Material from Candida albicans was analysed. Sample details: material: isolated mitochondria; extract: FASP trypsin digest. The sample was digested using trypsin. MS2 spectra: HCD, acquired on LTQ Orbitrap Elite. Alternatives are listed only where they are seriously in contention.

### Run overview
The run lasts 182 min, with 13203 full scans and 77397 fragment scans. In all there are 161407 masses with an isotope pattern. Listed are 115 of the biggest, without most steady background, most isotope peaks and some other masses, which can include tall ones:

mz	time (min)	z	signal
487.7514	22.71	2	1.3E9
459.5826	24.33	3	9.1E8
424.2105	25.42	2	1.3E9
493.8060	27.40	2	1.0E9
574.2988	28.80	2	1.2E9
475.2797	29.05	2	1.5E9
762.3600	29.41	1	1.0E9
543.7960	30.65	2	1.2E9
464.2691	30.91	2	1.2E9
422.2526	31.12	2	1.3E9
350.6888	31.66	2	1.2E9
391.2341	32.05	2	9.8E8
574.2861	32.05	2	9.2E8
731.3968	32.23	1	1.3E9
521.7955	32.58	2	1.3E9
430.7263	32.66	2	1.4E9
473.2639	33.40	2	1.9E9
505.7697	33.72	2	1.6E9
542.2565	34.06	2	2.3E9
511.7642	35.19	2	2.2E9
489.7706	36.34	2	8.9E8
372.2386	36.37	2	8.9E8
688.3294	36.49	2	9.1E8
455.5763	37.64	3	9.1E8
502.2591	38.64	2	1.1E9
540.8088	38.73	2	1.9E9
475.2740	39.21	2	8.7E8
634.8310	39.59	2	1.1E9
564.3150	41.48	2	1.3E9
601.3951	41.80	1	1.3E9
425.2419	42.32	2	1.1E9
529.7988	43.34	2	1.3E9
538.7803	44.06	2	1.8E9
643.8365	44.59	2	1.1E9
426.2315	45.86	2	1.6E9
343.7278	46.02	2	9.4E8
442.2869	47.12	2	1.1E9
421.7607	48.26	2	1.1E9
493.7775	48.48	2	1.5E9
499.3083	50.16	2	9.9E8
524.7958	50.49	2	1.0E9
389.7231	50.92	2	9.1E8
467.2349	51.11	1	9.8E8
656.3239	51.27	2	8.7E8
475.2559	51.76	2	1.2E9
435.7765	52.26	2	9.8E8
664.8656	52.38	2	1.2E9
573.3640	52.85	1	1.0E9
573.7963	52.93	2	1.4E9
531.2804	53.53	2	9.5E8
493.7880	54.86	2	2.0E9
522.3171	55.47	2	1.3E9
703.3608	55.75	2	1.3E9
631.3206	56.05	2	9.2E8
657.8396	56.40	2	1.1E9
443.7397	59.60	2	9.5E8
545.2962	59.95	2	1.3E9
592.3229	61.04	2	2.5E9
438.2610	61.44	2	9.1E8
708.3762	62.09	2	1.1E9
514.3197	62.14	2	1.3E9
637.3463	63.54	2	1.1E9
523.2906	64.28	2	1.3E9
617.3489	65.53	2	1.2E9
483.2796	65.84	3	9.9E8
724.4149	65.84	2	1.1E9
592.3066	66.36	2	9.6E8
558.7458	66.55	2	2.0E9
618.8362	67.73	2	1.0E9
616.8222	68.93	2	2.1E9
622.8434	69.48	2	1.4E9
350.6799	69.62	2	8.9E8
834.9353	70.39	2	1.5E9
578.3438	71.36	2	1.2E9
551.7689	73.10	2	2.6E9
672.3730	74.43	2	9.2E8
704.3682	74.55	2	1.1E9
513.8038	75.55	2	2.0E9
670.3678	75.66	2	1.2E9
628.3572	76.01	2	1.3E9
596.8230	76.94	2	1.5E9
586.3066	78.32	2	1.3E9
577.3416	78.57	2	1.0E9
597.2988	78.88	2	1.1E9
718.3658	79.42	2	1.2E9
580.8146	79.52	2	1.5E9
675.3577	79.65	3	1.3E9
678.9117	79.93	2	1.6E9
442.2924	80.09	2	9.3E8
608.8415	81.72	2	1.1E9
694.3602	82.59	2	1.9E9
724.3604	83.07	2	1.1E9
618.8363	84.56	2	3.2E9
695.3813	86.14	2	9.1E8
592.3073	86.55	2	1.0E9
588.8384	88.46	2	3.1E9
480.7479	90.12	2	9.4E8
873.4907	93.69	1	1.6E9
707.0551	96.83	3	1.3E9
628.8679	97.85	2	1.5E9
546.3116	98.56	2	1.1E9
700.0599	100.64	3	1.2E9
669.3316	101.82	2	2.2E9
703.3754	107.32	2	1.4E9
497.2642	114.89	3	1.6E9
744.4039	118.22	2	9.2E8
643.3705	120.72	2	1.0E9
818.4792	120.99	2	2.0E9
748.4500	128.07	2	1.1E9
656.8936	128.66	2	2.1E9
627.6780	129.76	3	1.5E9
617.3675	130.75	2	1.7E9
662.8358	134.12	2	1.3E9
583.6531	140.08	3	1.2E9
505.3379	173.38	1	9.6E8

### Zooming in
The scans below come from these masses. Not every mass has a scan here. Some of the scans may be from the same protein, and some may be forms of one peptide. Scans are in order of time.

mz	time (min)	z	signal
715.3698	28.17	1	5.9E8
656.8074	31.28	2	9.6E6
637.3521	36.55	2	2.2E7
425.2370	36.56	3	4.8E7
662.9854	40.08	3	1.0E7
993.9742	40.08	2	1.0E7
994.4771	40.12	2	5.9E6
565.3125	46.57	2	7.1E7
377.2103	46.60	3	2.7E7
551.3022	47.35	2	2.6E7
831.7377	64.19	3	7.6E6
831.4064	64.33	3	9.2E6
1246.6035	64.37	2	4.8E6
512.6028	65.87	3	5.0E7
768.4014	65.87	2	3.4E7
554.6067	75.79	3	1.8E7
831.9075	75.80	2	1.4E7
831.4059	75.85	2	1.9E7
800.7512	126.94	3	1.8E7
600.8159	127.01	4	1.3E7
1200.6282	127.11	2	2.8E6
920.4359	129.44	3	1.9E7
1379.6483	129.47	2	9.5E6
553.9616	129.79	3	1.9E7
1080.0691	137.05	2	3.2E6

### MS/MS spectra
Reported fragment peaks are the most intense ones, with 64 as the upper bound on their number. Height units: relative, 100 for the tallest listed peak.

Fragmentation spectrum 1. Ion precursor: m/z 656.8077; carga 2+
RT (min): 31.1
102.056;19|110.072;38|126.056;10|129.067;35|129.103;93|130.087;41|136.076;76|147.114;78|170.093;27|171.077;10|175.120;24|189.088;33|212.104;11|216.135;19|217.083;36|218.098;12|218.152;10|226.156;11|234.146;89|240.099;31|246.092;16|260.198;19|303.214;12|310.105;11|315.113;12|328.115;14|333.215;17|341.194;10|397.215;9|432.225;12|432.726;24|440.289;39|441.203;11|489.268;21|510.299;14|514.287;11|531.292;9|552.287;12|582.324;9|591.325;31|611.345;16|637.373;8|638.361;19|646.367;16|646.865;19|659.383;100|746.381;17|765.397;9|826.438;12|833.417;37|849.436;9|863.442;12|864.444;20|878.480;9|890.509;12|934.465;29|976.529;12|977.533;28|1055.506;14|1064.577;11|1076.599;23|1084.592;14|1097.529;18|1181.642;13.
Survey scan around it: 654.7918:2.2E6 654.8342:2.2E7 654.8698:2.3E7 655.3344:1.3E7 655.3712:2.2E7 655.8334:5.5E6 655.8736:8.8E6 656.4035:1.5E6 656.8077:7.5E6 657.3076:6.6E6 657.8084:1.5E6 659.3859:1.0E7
Peaks accounted for:
a_1 102.056
y_1-H2O 129.103
y_1-NH3 130.087
Imm-Y 136.076
y_1 147.114
b_2-H2O 240.099
y_2 260.198
y_4 510.299
y_5 611.345
y_7 826.438
y_9 1055.506
Proposed sequence: EQDNSQTSYLK
Assignment confidence: 99%
Source protein: Lon protease homolog, mitochondrial (PIM1, Q5A6N1)

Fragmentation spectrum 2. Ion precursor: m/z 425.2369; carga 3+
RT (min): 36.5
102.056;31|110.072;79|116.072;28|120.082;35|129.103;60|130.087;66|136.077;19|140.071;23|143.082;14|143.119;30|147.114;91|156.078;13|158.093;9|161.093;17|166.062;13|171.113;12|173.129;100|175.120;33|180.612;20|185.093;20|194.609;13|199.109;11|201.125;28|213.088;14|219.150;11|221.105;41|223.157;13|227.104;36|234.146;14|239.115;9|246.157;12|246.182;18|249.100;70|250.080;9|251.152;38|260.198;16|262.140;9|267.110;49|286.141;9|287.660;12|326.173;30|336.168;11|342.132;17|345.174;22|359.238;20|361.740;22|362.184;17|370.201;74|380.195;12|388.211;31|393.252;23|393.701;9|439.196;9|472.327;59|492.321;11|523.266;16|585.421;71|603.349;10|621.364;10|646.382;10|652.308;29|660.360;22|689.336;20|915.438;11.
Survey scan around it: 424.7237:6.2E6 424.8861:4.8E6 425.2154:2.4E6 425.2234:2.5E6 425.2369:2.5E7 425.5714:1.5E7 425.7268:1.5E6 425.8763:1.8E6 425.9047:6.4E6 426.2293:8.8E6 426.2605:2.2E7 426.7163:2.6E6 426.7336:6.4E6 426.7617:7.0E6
Peaks accounted for:
Imm-E 102.056
Imm-H 110.072
y_1-H2O 129.103
y_1-NH3 130.087
y_1 147.114
b_3 2+ 194.609
a_2 223.157
b_2 251.152
y_2 260.198
b_5 2+ 287.660
internal PEV 326.173
b_6-H2O 2+ 336.168
internal DPE 342.132
b_6 2+ 345.174
b_3-H2O 370.201
b_3 388.211
b_7 2+ 393.701
internal HVSD 439.196
b_6 689.336
b_8 915.438
Proposed sequence: HLHVSDPEVIK
Assignment confidence: 99%
Source protein: Lon protease homolog, mitochondrial (PIM1, Q5A6N1)

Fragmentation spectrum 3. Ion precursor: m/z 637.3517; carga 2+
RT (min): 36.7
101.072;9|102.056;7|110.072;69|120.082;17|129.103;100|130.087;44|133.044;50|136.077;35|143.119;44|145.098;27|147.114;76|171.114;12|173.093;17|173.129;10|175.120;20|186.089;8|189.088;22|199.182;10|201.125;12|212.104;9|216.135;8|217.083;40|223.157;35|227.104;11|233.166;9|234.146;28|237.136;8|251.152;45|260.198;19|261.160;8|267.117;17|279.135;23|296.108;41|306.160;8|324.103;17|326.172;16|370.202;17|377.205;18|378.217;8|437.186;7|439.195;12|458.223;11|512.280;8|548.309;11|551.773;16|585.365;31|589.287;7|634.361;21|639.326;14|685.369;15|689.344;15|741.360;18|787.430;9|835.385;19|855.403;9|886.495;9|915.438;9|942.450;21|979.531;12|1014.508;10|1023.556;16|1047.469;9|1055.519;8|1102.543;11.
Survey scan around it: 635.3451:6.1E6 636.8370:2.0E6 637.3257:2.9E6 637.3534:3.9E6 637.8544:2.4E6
The same neutral mass as scan 2, at another charge and at about the same time. The peaks in common include that scan's b_2, b_6, b_8, y_1 and y_2.
Peaks accounted for:
Imm-E 102.056
Imm-H 110.072
y_1-H2O 129.103
y_1-NH3 130.087
y_1 147.114
a_2 223.157
b_2 251.152
y_2 260.198
internal PEV 326.172
b_3-H2O 370.202
internal HVSD 439.195
b_8 2+ 458.223
y_9 2+ 512.280
y_5 585.365
b_6 689.344
y_7 787.430
y_8 886.495
b_8 915.438
b_9 1014.508
y_9 1023.556
Proposed sequence: HLHVSDPEVIK
Assignment confidence: 99%
Source protein: Lon protease homolog, mitochondrial (PIM1, Q5A6N1)

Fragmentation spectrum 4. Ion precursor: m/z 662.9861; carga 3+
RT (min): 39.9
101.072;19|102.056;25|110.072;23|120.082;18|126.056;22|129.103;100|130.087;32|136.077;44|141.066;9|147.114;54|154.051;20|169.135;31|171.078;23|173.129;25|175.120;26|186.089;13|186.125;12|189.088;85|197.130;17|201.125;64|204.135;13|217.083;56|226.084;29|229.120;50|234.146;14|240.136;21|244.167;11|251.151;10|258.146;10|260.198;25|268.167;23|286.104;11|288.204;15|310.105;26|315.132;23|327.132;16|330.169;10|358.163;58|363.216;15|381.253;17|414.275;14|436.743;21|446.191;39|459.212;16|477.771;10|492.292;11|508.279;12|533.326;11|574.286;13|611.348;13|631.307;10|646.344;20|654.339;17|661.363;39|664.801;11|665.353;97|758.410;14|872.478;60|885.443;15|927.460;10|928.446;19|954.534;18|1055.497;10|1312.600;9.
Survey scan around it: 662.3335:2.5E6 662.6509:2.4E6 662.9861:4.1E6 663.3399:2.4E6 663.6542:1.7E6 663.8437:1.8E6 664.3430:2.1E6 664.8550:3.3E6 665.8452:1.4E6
Peaks accounted for:
Imm-Q 101.072
Imm-E 102.056
y_1-H2O 129.103
y_1-NH3 130.087
Imm-Y 136.077
y_1 147.114
a_2 189.088
b_2 217.083
y_2 260.198
b_3-H2O 286.104
internal ESI 330.169
internal ESIE 459.212
y_4-H2O 492.292
y_5 611.348
y_15 2+ 885.443
y_9 1055.497
y_11 1312.600
Proposed sequence: SESIEKEQDNSQTSYLK via the M+1 peak
Assignment confidence: 90%
Source protein: Lon protease homolog, mitochondrial (PIM1, Q5A6N1)

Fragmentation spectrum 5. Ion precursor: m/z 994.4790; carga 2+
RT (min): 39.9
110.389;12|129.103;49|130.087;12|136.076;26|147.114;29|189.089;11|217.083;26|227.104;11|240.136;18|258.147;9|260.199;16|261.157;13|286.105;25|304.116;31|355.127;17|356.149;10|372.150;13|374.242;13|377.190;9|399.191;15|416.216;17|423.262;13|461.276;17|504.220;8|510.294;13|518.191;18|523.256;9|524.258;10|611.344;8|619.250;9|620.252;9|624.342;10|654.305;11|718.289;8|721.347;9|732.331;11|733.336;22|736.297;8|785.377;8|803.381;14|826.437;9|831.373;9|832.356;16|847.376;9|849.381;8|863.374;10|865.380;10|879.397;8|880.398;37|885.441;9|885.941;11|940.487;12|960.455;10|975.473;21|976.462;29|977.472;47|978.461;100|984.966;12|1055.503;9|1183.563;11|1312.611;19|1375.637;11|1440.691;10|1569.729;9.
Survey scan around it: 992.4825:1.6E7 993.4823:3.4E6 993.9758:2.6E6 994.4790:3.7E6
Peaks accounted for:
y_1-H2O 129.103
y_1-NH3 130.087
Imm-Y 136.076
y_1 147.114
a_2 189.089
b_2 217.083
y_2 260.199
b_3-H2O 286.105
b_3 304.116
b_4-H2O 399.191
y_3 423.262
y_4 510.294
y_5 611.344
y_13 2+ 785.377
b_7 803.381
y_7 826.437
y_15 2+ 885.441
y_15 2+ isotope 885.941
y_8 940.487
precursor-NH3 2+ 984.966
y_9 1055.503
y_10 1183.563
y_11 1312.611
y_12 1440.691
Proposed sequence: SESIEKEQDNSQTSYLK via the M+2 peak
Assignment confidence: 99%
Source protein: Lon protease homolog, mitochondrial (PIM1, Q5A6N1)

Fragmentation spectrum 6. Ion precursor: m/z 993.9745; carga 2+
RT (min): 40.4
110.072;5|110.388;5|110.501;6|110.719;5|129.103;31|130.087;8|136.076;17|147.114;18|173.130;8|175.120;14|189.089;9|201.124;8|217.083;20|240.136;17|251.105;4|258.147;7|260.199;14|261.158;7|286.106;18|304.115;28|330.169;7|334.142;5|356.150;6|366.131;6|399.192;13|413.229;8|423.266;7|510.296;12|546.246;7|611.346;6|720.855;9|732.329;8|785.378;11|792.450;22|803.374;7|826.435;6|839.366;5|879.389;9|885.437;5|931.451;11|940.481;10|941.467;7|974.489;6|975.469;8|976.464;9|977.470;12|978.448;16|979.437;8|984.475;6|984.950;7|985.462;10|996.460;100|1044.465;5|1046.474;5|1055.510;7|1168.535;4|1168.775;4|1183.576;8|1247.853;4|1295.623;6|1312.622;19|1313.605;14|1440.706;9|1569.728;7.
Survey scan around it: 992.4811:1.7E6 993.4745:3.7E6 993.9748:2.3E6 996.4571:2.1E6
Peaks accounted for:
y_1-H2O 129.103
y_1-NH3 130.087
Imm-Y 136.076
y_1 147.114
internal SI-CO 173.130
a_2 189.089
internal SI 201.124
b_2 217.083
internal EK-H2O 240.136
internal SY 251.105
internal EK 258.147
y_2 260.199
b_3-H2O 286.106
b_3 304.115
internal ESI 330.169
b_4-H2O 399.192
y_3 423.266
y_4 510.296
b_5 546.246
y_5 611.346
y_12 2+ 720.855
y_13 2+ 785.378
b_7 803.374
y_7 826.435
y_15 2+ 885.437
b_8 931.451
y_8 940.481
precursor-H2O 2+ 984.475
precursor-NH3 2+ 984.950
b_9 1046.474
y_9 1055.510
y_10 1183.576
y_11 1312.622
y_12 1440.706
Proposed sequence: SESIEKEQDNSQTSYLK via the M+1 peak
Assignment confidence: 99%
Source protein: Lon protease homolog, mitochondrial (PIM1, Q5A6N1)

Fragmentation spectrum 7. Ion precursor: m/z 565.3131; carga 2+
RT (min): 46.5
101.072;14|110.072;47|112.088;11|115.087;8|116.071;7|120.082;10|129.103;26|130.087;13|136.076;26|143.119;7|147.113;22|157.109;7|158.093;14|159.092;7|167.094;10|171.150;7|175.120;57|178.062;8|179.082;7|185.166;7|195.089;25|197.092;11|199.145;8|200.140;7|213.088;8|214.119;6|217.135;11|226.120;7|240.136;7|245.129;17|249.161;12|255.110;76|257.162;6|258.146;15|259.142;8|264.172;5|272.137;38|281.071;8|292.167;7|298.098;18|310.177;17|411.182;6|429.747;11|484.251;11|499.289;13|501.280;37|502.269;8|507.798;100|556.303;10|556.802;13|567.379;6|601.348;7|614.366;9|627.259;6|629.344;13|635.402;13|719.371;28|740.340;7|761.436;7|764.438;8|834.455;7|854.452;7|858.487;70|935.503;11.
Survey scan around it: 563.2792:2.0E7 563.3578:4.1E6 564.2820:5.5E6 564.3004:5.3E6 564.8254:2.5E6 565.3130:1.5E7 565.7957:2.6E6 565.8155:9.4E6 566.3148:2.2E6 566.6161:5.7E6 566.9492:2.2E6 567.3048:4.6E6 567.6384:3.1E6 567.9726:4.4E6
Peaks accounted for:
Imm-R-NH3 112.088
Imm-F 120.082
y_1-H2O 157.109
y_1-NH3 158.093
y_1 175.120
internal PF-CO 217.135
internal PGA 226.120
internal PF 245.129
b_2-NH3 255.110
y_2-NH3 259.142
b_2 272.137
y_8 2+ 429.747
y_5-NH3 484.251
y_9-NH3 2+ 499.289
y_5 501.280
y_9 2+ 507.798
precursor-H2O 2+ 556.303
precursor-NH3 2+ 556.802
a_5 601.348
y_6 614.366
b_5 629.344
y_7 761.436
b_8 854.452
y_8 858.487
Proposed sequence: DRPFLPGATR
Assignment confidence: 99%
Source protein: Lon protease homolog, mitochondrial (PIM1, Q5A6N1)

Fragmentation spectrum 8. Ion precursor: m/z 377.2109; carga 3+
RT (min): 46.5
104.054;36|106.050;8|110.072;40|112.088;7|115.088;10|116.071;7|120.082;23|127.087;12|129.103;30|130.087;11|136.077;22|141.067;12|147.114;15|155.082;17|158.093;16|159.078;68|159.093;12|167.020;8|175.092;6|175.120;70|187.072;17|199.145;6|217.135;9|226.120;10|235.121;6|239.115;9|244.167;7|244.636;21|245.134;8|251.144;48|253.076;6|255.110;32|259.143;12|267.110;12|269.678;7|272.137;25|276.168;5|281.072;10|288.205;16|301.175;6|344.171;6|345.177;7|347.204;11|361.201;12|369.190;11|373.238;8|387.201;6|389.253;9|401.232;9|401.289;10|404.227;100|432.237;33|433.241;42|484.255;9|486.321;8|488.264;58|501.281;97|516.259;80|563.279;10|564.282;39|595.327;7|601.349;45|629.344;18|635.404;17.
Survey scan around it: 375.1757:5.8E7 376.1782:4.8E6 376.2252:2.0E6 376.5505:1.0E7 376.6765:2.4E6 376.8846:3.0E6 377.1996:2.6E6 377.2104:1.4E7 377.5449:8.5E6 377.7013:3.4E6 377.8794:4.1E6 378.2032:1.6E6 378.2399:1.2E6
The same neutral mass as scan 7, in a different charge state and at about the same time. Shared peaks include that scan's b_2, b_5, y_1 and y_5.
Peaks accounted for:
Imm-R-NH3 112.088
Imm-F 120.082
internal PG-CO 127.087
internal PG 155.082
y_1-NH3 158.093
y_1 175.120
internal PGA 226.120
y_5 2+ 251.144
b_2-NH3 255.110
y_2-NH3 259.143
b_2 272.137
y_2 276.168
y_3 347.204
b_3 369.190
y_4-NH3 387.201
internal RPF 401.232
y_4 404.227
y_5-NH3 484.255
a_4 488.264
y_5 501.281
b_4 516.259
a_5 601.349
b_5 629.344
Proposed sequence: DRPFLPGATR
Assignment confidence: 99%
Source protein: Lon protease homolog, mitochondrial (PIM1, Q5A6N1)

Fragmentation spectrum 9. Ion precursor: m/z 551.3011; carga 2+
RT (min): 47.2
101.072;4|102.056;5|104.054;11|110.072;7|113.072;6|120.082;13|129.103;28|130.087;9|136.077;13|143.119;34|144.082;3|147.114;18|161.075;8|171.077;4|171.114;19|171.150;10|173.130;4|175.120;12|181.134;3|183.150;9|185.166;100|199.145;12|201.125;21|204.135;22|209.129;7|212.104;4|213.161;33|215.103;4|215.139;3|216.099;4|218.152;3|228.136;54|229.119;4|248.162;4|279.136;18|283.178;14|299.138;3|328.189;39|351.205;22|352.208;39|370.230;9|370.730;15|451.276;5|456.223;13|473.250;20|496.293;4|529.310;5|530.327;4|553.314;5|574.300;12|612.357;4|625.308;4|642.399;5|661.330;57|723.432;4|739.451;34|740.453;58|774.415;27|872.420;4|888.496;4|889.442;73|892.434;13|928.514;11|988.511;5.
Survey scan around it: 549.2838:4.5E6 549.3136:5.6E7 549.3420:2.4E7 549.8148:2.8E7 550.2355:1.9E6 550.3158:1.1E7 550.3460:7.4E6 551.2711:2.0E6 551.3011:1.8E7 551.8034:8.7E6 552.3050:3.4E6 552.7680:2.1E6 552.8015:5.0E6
Peaks accounted for:
internal IS-CO 173.130
y_1 175.120
a_2 185.166
internal IS 201.125
internal PN 212.104
b_2 213.161
internal VD 215.103
internal DI 229.119
y_5-NH3 2+ 279.136
internal PNS 299.138
b_3 328.189
y_4-NH3 456.223
y_4 473.250
y_5 574.300
y_6 661.330
y_7 774.415
y_8-NH3 872.420
y_8 889.442
y_9 988.511
Proposed sequence: LVDISTPNSR
Assignment confidence: 99%
Source protein: Lon protease homolog, mitochondrial (PIM1, Q5A6N1)

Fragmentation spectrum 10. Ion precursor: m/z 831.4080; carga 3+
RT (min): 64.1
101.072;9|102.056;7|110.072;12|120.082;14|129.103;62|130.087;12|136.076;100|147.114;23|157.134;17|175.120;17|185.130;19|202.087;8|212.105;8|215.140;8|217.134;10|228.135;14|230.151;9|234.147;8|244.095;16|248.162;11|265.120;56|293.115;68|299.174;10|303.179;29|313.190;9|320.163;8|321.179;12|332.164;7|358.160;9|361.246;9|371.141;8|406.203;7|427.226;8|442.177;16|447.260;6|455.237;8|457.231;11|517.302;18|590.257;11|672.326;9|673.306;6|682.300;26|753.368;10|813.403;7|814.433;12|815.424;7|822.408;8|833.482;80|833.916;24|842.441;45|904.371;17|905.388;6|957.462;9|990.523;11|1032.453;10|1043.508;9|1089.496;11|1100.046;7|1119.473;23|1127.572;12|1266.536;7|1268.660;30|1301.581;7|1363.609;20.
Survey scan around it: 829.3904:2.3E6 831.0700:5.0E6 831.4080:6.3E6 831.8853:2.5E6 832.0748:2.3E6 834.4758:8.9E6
Peaks accounted for:
Imm-E 102.056
y_1-H2O 129.103
y_1-NH3 130.087
Imm-Y 136.076
y_1 147.114
y_2 234.147
a_2 265.120
b_2 293.115
y_3 321.179
b_3 406.203
y_5 517.302
y_8 842.441
y_9 957.462
y_19 2+ 1043.508
y_20 2+ 1100.046
y_12 1268.660
Proposed sequence: YEINEETDTKPTIDPNNPVSSK via the M+1 peak
Assignment confidence: 90%
Source protein: Lon protease homolog, mitochondrial (PIM1, Q5A6N1)

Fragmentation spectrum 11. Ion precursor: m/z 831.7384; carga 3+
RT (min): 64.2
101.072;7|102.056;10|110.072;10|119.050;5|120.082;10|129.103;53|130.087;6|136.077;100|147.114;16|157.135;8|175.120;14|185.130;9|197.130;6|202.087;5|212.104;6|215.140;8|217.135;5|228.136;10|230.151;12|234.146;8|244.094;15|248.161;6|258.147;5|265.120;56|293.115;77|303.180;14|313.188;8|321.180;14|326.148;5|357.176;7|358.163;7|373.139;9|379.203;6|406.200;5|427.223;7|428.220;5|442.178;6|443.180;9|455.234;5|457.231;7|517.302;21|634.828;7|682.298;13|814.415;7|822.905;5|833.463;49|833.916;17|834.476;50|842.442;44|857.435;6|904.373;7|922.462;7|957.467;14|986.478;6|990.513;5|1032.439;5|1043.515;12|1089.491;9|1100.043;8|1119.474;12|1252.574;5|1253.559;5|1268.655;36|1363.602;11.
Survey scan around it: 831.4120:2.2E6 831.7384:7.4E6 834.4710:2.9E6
Peaks accounted for:
Imm-E 102.056
y_1-H2O 129.103
y_1-NH3 130.087
Imm-Y 136.077
y_1 147.114
internal PV 197.130
internal PN 212.104
internal TI 215.140
internal IN 228.136
internal TK 230.151
y_2 234.146
internal NE 244.094
a_2 265.120
b_2 293.115
y_3 321.180
internal PNN 326.148
internal EIN 357.176
internal NEE 373.139
b_3 406.200
internal PTID 427.223
y_5 517.302
y_12 2+ 634.828
y_8 842.442
y_16 2+ 857.435
y_9 957.467
y_18 2+ 986.478
y_19 2+ 1043.515
y_20 2+ 1100.043
y_12 1268.655
Proposed sequence: YEINEETDTKPTIDPNNPVSSK via the M+2 peak
Assignment confidence: 99%
Source protein: Lon protease homolog, mitochondrial (PIM1, Q5A6N1)

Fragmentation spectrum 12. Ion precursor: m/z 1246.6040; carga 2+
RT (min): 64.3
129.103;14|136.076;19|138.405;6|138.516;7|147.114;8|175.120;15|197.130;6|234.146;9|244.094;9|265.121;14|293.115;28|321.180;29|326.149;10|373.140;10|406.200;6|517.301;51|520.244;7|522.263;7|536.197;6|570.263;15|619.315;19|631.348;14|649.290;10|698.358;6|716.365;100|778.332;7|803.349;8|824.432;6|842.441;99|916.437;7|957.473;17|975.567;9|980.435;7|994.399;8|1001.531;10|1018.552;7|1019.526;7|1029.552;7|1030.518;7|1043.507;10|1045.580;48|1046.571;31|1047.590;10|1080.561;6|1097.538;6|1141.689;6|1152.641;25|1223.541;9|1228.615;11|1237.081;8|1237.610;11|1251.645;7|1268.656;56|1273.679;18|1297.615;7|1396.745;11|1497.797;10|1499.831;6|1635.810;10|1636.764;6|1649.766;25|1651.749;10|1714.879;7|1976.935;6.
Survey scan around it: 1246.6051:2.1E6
Peaks accounted for:
y_1-H2O 129.103
Imm-Y 136.076
y_1 147.114
internal PV 197.130
y_2 234.146
internal NE 244.094
a_2 265.121
b_2 293.115
y_3 321.180
internal PNN 326.149
internal NEE 373.140
b_3 406.200
y_5 517.301
b_4 520.244
y_6 631.348
b_5 649.290
b_6 778.332
y_8-H2O 824.432
y_8 842.441
y_9 957.473
b_8 994.399
y_19 2+ 1043.507
b_10 1223.541
y_12-NH3 1251.645
y_12 1268.656
y_13 1396.745
y_14 1497.797
b_14 1649.766
Proposed sequence: YEINEETDTKPTIDPNNPVSSK via the M+1 peak
Assignment confidence: 99%
Source protein: Lon protease homolog, mitochondrial (PIM1, Q5A6N1)

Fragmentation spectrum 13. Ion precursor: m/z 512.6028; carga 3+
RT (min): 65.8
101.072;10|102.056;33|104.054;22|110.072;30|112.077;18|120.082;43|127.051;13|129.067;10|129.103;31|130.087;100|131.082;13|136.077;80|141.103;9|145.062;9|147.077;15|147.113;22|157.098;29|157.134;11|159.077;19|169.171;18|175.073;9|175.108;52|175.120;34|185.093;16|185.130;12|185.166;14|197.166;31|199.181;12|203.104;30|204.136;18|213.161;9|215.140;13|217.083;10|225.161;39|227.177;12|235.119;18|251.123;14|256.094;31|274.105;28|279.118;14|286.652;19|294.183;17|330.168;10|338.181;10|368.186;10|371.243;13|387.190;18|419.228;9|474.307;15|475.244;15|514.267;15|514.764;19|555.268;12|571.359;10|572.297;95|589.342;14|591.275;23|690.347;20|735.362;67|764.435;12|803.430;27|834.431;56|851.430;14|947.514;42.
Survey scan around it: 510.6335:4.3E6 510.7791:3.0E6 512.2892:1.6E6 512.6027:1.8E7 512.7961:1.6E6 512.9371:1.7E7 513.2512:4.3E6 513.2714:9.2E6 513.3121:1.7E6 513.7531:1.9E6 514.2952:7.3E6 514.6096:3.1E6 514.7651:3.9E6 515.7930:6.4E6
Peaks accounted for:
Imm-E 102.056
Imm-H 110.072
Imm-Y 136.077
a_2 175.108
y_1 175.120
b_2-H2O 185.093
b_2 203.104
internal GSE-H2O 256.094
internal GSE 274.105
y_4 2+ 286.652
internal SEI 330.168
y_2 338.181
y_5 2+ 368.186
internal GSEI 387.190
y_3 475.244
y_4-NH3 555.268
y_4 572.297
y_5 735.362
y_6 834.431
y_7 947.514
Proposed sequence: TTGSEILVYPHYR
Assignment confidence: 99%
Source protein: Lon protease homolog, mitochondrial (PIM1, Q5A6N1)

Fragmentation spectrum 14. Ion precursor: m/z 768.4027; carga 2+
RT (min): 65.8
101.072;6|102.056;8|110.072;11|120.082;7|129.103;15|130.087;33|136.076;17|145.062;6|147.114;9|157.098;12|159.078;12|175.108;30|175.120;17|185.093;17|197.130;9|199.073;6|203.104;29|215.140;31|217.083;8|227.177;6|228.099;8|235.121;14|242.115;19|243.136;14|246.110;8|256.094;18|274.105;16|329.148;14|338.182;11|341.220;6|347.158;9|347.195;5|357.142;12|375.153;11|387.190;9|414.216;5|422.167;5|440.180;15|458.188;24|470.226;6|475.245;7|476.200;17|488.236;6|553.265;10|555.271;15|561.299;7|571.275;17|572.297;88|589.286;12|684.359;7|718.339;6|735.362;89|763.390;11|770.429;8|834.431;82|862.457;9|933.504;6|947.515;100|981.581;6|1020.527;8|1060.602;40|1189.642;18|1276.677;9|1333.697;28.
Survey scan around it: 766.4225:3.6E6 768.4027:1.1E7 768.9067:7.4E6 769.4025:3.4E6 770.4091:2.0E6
Same neutral mass as scan 13, in a different charge state and at about the same time. Shared peaks include scan 13's b_2, y_1, y_2, y_3, y_4, y_5, y_6 and y_7.
Peaks accounted for:
Imm-E 102.056
Imm-H 110.072
Imm-Y 136.076
internal GS 145.062
internal TG 159.078
a_2 175.108
y_1 175.120
b_2-H2O 185.093
internal SE-H2O 199.073
b_2 203.104
internal EI-CO 215.140
internal SE 217.083
internal IL 227.177
internal TGS-H2O 228.099
internal PH 235.121
b_3-H2O 242.115
internal EI 243.136
internal TGS 246.110
internal GSE-H2O 256.094
internal GSE 274.105
b_4-H2O 329.148
y_2 338.182
b_4 347.158
internal TGSE 375.153
internal GSEI 387.190
b_5-H2O 458.188
y_3 475.245
b_5 476.200
y_4-NH3 555.271
b_6-H2O 571.275
y_4 572.297
b_6 589.286
b_7-H2O 684.359
y_5-NH3 718.339
y_5 735.362
y_6 834.431
y_7 947.515
y_8 1060.602
y_9 1189.642
y_10 1276.677
y_11 1333.697
Proposed sequence: TTGSEILVYPHYR
Assignment confidence: 99%
Source protein: Lon protease homolog, mitochondrial (PIM1, Q5A6N1)

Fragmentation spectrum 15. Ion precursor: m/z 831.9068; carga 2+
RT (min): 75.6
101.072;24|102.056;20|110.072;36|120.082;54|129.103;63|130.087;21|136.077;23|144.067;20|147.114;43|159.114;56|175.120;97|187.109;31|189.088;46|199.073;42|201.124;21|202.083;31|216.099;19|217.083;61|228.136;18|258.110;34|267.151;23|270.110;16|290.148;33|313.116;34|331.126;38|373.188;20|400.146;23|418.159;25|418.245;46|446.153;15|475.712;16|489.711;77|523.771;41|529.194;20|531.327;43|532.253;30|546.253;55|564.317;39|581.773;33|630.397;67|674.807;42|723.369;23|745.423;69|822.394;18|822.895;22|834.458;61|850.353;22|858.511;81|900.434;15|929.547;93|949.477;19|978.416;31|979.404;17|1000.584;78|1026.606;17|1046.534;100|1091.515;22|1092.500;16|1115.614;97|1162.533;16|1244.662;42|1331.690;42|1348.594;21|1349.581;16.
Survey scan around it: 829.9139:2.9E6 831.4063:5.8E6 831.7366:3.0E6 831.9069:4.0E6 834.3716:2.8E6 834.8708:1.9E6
Peaks accounted for:
Imm-E 102.056
y_1 175.120
a_2 189.088
b_2-H2O 199.073
internal NS 202.083
internal TN 216.099
b_2 217.083
internal DAA 258.110
y_2 290.148
b_3-H2O 313.116
b_3 331.126
b_4-H2O 400.146
b_4 418.159
y_3 418.245
internal NSED 446.153
b_5-H2O 529.194
y_4 531.327
y_5 630.397
y_13 2+ 723.369
y_6 745.423
precursor-H2O 2+ 822.394
precursor-NH3 2+ 822.895
y_7 858.511
y_8 929.547
y_9 1000.584
y_10 1115.614
y_11 1244.662
y_12 1331.690
Proposed sequence: DTNSEDAALDVIKDR via the M+1 peak
Assignment confidence: 99%
Source protein: Lon protease homolog, mitochondrial (PIM1, Q5A6N1)

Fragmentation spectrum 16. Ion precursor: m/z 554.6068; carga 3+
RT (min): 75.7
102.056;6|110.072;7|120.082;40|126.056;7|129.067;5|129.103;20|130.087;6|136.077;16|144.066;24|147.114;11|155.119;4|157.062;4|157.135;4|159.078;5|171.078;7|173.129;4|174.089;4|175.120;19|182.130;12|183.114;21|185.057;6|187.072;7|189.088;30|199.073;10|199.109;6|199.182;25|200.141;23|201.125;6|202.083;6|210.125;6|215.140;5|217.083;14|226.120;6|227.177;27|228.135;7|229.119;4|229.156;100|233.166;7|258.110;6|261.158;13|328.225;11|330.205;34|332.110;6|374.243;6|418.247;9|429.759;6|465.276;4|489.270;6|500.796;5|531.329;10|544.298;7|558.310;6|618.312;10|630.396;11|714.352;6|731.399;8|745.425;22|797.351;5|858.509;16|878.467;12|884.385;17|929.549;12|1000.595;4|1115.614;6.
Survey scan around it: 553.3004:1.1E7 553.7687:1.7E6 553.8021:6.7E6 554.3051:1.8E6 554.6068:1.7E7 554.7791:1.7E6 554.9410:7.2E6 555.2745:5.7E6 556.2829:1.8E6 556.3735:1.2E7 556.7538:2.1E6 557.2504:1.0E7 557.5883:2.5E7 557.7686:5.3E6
Peaks accounted for:
Imm-E 102.056
y_1 175.120
a_2 189.088
b_2-H2O 199.073
b_2 217.083
internal DAA 258.110
internal SED 332.110
y_3 418.247
y_7 2+ 429.759
y_8 2+ 465.276
y_9 2+ 500.796
y_4 531.329
y_10 2+ 558.310
y_5 630.396
y_6 745.425
y_7 858.509
y_8 929.549
y_10 1115.614
Proposed sequence: DTNSEDAALDVIKDR
Assignment confidence: 99%
Source protein: Lon protease homolog, mitochondrial (PIM1, Q5A6N1)

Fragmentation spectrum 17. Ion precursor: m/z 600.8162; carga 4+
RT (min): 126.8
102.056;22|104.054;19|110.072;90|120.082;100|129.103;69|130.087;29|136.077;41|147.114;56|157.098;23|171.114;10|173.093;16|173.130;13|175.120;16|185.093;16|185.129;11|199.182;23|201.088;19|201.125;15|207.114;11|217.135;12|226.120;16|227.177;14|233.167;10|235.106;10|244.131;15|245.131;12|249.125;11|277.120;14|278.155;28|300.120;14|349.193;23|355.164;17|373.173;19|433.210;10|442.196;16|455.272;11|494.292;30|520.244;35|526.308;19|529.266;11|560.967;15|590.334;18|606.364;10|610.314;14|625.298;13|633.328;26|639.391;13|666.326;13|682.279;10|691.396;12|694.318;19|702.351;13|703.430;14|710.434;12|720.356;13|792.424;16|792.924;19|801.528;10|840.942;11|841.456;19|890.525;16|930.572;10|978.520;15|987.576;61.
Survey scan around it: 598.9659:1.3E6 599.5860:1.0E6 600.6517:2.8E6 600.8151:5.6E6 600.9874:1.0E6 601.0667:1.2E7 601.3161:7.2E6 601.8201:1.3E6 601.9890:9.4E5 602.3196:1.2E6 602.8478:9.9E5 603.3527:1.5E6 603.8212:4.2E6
Peaks accounted for:
Imm-E 102.056
Imm-M 104.054
Imm-H 110.072
Imm-F 120.082
y_1-H2O 129.103
y_1-NH3 130.087
y_1 147.114
internal SP-CO 157.098
internal GL 171.114
internal LS-CO 173.130
internal SP 185.093
internal LA 185.129
internal LS 201.125
internal PF-CO 217.135
b_2-H2O 226.120
b_2 244.131
internal PF 245.131
internal EF-CO 249.125
internal EF 277.120
y_2 278.155
internal PSD 300.120
y_3 349.193
b_3-H2O 355.164
b_3 373.173
internal PPFL 455.272
y_9 2+ 494.292
b_4 520.244
internal PPFLA 526.308
y_16 3+ 560.967
b_5 633.328
internal PPFLAI 639.391
y_13 2+ 691.396
b_6-H2O 702.351
b_6 720.356
y_15 2+ 792.424
y_15 2+ isotope 792.924
y_16 2+ 840.942
y_8 890.525
y_9 987.576
Proposed sequence: DKEFLSPSDSGLHPPFLAIAMK
Assignment confidence: 99%
Source protein: Lon protease homolog, mitochondrial (PIM1, Q5A6N1)

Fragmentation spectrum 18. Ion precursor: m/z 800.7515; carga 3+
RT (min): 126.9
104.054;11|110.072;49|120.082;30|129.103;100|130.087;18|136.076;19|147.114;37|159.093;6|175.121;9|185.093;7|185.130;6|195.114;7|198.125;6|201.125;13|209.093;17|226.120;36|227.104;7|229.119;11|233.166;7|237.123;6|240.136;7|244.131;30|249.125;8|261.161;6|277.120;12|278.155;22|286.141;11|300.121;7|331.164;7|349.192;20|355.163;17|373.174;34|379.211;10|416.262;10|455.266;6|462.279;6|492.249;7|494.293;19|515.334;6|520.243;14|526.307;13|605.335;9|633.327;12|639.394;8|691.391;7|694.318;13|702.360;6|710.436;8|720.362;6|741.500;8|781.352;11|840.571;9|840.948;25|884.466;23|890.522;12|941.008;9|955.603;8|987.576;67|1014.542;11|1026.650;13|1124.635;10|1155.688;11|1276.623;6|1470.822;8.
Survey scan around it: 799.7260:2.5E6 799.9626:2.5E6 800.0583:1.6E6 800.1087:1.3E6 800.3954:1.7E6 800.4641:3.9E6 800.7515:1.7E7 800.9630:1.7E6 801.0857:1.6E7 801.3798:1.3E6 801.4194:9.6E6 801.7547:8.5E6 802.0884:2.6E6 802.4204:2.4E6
The same neutral mass as scan 17, at another charge and at about the same time. Shared peaks include scan 17's y_1, y_2, y_3, y_8, y_9, y_9 2+, y_13 2+ and y_16 2+.
Peaks accounted for:
Imm-M 104.054
Imm-H 110.072
Imm-F 120.082
y_1-H2O 129.103
y_1-NH3 130.087
y_1 147.114
internal SP 185.093
internal LA 185.130
internal PP 195.114
internal LS 201.125
b_2-H2O 226.120
b_2-NH3 227.104
internal FL-CO 233.166
b_2 244.131
internal EF-CO 249.125
internal FL 261.161
internal EF 277.120
y_2 278.155
internal PSD 300.121
y_3 349.192
b_3-H2O 355.163
b_3 373.174
internal PPFL 455.266
y_4 462.279
a_4 492.249
y_9 2+ 494.293
b_4 520.243
internal PPFLA 526.307
a_5 605.335
b_5 633.327
internal PPFLAI 639.394
y_13 2+ 691.391
b_6 720.362
y_16 2+ 840.948
y_17 2+ 884.466
y_8 890.522
y_18 2+ 941.008
y_9 987.576
y_19 2+ 1014.542
y_10 1124.635
b_12 1276.623
Proposed sequence: DKEFLSPSDSGLHPPFLAIAMK
Assignment confidence: 99%
Source protein: Lon protease homolog, mitochondrial (PIM1, Q5A6N1)
Likely also present: KSDLEADVLLVAIGR/2 at m/z 799.96, with y_1 175.121, b_3 331.164, y_4 416.262, y_5 515.334, y_7 741.500, y_8 840.571, y_9 955.603, y_11 1155.688, y_14 1470.822

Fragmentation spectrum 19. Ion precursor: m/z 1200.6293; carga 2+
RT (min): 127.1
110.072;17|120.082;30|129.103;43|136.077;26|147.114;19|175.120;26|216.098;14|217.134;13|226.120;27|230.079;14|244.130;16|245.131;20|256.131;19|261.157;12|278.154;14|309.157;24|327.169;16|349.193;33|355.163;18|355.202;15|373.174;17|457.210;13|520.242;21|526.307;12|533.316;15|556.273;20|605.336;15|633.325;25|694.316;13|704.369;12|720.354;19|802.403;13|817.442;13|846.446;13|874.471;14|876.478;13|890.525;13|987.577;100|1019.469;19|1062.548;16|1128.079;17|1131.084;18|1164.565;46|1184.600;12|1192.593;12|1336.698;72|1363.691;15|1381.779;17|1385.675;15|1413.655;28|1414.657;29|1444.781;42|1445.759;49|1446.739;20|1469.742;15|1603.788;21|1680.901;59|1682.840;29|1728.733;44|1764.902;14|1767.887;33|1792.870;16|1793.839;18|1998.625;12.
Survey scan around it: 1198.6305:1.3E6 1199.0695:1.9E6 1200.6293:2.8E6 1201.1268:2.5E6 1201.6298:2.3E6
Same neutral mass as scan 17, at another charge and at about the same time. Shared peaks include scan 17's b_4, b_5, b_6, y_1, y_2, y_3, y_8 and y_9.
Peaks accounted for:
Imm-H 110.072
Imm-F 120.082
y_1-H2O 129.103
y_1 147.114
b_2-H2O 226.120
b_2 244.130
y_2 278.154
y_3 349.193
b_3-H2O 355.163
b_3 373.174
b_4 520.242
internal PPFLA 526.307
y_5 533.316
a_5 605.336
b_5 633.325
b_6 720.354
y_8 890.525
y_9 987.577
b_9 1019.469
y_13 1381.779
a_13 1385.675
b_13 1413.655
b_13 isotope 1414.657
y_16 1680.901
y_17 1767.887
Proposed sequence: DKEFLSPSDSGLHPPFLAIAMK
Assignment confidence: 99%
Source protein: Lon protease homolog, mitochondrial (PIM1, Q5A6N1)

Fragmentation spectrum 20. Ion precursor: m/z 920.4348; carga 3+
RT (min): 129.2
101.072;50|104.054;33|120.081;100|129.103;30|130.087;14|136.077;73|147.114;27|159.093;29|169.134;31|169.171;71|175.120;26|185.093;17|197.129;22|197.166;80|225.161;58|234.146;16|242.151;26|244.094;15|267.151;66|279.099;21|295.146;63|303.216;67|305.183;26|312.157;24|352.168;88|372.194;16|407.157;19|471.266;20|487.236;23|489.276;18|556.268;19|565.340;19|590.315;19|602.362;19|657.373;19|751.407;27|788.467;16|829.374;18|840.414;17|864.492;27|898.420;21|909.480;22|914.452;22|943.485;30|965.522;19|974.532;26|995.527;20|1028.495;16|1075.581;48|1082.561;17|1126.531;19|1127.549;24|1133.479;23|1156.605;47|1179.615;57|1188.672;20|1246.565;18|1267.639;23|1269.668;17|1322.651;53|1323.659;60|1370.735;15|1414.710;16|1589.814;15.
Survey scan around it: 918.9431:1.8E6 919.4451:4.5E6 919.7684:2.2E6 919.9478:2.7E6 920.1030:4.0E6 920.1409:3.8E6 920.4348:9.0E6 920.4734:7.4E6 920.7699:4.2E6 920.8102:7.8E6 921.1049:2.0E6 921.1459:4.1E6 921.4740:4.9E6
Peaks accounted for:
Imm-Q 101.072
Imm-M 104.054
Imm-F 120.081
y_1-H2O 129.103
y_1-NH3 130.087
Imm-Y 136.077
y_1 147.114
y_2 234.146
b_2 279.099
y_3 305.183
b_3 407.157
y_5 565.340
y_11 2+ 590.315
y_7 751.407
b_14-H2O 2+ 829.374
y_8 864.492
y_9 995.527
y_10 1082.561
y_20 2+ 1127.549
b_9 1133.479
y_11 1179.615
b_10 1246.565
Proposed sequence: YDQPENKEEIMSNPSMLADFIASK via the M+2 peak
Assignment confidence: 98%
Source protein: Lon protease homolog, mitochondrial (PIM1, Q5A6N1)

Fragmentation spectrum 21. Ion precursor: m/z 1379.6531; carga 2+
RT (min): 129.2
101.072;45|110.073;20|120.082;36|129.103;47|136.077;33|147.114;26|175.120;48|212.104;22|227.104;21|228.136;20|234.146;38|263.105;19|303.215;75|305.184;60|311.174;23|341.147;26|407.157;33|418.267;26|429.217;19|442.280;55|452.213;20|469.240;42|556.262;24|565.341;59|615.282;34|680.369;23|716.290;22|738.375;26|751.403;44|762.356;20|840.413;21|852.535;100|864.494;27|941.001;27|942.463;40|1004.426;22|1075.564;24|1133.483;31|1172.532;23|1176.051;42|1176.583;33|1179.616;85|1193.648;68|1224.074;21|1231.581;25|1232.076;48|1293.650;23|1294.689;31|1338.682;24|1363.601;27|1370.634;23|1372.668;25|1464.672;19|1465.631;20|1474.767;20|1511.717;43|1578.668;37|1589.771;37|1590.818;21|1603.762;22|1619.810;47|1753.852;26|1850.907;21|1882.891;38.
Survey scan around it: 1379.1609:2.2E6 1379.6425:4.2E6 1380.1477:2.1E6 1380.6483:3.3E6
Peaks accounted for:
Imm-Q 101.072
Imm-F 120.082
y_1-H2O 129.103
Imm-Y 136.077
y_1 147.114
y_2 234.146
y_3 305.184
internal DQP 341.147
b_3 407.157
y_4 418.267
internal PSML 429.217
internal PENK 469.240
y_5 565.341
internal PSMLAD 615.282
y_6 680.369
y_7 751.403
y_8 864.494
b_8 1004.426
b_9 1133.483
y_21 2+ 1176.051
y_11 1179.616
y_22-NH3 2+ 1231.581
y_22-NH3 2+ isotope 1232.076
y_12 1293.650
precursor-NH3 2+ 1370.634
y_14 1511.717
b_13 1578.668
y_16 1753.852
y_17 1882.891
Proposed sequence: YDQPENKEEIMSNPSMLADFIASK via the M+1 peak
Assignment confidence: 99%
Source protein: Lon protease homolog, mitochondrial (PIM1, Q5A6N1)

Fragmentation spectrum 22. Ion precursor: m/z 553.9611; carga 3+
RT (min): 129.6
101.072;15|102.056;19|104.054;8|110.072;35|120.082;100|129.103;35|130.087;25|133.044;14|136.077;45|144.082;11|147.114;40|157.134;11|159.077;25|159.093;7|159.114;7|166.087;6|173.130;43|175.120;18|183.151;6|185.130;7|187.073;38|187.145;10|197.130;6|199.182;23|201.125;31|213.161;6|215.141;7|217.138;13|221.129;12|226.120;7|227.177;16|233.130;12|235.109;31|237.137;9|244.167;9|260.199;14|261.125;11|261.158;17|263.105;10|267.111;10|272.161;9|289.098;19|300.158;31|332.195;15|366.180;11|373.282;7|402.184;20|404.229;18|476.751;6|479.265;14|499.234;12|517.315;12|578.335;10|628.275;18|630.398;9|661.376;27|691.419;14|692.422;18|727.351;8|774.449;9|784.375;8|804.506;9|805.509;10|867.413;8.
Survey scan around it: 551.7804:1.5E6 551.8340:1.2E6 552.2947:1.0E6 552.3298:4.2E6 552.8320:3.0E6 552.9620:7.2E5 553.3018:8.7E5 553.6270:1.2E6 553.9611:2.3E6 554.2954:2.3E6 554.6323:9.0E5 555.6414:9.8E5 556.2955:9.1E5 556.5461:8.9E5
Peaks accounted for:
Imm-Q 101.072
Imm-E 102.056
Imm-H 110.072
Imm-F 120.082
y_1-H2O 129.103
y_1-NH3 130.087
Imm-C(cam) 133.044
y_1 147.114
y_3 2+ 187.145
a_2 235.109
y_2 260.199
b_2 263.105
internal GTL 272.161
internal VHE 366.180
y_3 373.282
internal LC(+57.02)Q 402.184
b_4 499.234
b_5 628.275
y_5 661.376
b_6 727.351
b_7 784.375
b_8-H2O 867.413
Proposed sequence: DFVHEVGTLC(+57.02)QIIK via the M+1 peak
Assignment confidence: 99%
Source protein: Lon protease homolog, mitochondrial (PIM1, Q5A6N1)

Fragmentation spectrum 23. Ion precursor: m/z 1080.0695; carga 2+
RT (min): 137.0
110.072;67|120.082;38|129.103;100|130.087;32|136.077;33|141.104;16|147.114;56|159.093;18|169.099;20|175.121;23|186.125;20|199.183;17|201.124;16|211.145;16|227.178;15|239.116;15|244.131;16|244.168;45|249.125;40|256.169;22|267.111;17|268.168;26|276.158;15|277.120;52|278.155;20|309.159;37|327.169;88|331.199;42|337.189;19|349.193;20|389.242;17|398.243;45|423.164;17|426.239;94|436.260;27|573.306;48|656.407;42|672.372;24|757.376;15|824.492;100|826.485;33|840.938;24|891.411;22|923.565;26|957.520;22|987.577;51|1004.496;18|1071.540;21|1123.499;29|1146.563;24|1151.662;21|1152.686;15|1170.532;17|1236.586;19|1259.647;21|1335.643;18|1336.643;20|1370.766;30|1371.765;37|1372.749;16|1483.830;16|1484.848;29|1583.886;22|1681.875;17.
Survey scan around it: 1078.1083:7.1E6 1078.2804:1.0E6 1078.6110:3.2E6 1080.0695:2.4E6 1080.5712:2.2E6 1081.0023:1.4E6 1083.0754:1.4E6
Peaks accounted for:
Imm-H 110.072
Imm-F 120.082
y_1-H2O 129.103
y_1-NH3 130.087
y_1 147.114
a_2 249.125
internal AIA 256.169
b_2 277.120
y_2 278.155
y_3 349.193
y_9 987.577
Proposed sequence: EFLSPSDSGLHPPFLAIAMK via the M+2 peak
Assignment confidence: 80%
Source protein: Lon protease homolog, mitochondrial (PIM1, Q5A6N1), if the peptide is right

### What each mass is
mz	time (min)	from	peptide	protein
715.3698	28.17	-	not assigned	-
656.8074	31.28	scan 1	EQDNSQTSYLK	PIM1
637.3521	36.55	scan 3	HLHVSDPEVIK	PIM1
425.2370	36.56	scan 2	HLHVSDPEVIK	PIM1
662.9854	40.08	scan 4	SESIEKEQDNSQTSYLK via the M+1 peak	PIM1
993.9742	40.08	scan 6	SESIEKEQDNSQTSYLK via the M+1 peak	PIM1
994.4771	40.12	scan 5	SESIEKEQDNSQTSYLK via the M+2 peak	PIM1
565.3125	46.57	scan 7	DRPFLPGATR	PIM1
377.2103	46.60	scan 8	DRPFLPGATR	PIM1
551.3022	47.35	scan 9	LVDISTPNSR	PIM1
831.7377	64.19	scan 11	YEINEETDTKPTIDPNNPVSSK via the M+2 peak	PIM1
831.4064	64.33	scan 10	YEINEETDTKPTIDPNNPVSSK via the M+1 peak	PIM1
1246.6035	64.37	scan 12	YEINEETDTKPTIDPNNPVSSK via the M+1 peak	PIM1
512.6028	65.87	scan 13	TTGSEILVYPHYR	PIM1
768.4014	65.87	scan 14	TTGSEILVYPHYR	PIM1
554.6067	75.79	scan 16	DTNSEDAALDVIKDR	PIM1
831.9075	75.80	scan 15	DTNSEDAALDVIKDR via the M+1 peak	PIM1
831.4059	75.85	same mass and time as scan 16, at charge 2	DTNSEDAALDVIKDR	PIM1
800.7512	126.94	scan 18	DKEFLSPSDSGLHPPFLAIAMK	PIM1
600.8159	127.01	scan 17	DKEFLSPSDSGLHPPFLAIAMK	PIM1
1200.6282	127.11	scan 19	DKEFLSPSDSGLHPPFLAIAMK	PIM1
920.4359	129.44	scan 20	YDQPENKEEIMSNPSMLADFIASK via the M+2 peak	PIM1
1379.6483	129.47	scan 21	YDQPENKEEIMSNPSMLADFIASK via the M+1 peak	PIM1
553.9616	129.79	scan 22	DFVHEVGTLC(+57.02)QIIK via the M+1 peak	PIM1
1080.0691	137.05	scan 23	EFLSPSDSGLHPPFLAIAMK via the M+2 peak (uncertain)	PIM1, if the peptide is right

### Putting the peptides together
- Scans 1, 2, 3, 4, 5, 6, 7, 8, 9, 10, 11, 12, 13, 14, 15, 16, 17, 18, 19, 20, 21 and 22: 11 peptides of Lon protease homolog, mitochondrial (PIM1, Q5A6N1). These scans cover residues 113-134, 169-211, 233-274, 277-303 and 345-368 of its 1078 residues. Scan 23 may belong here too.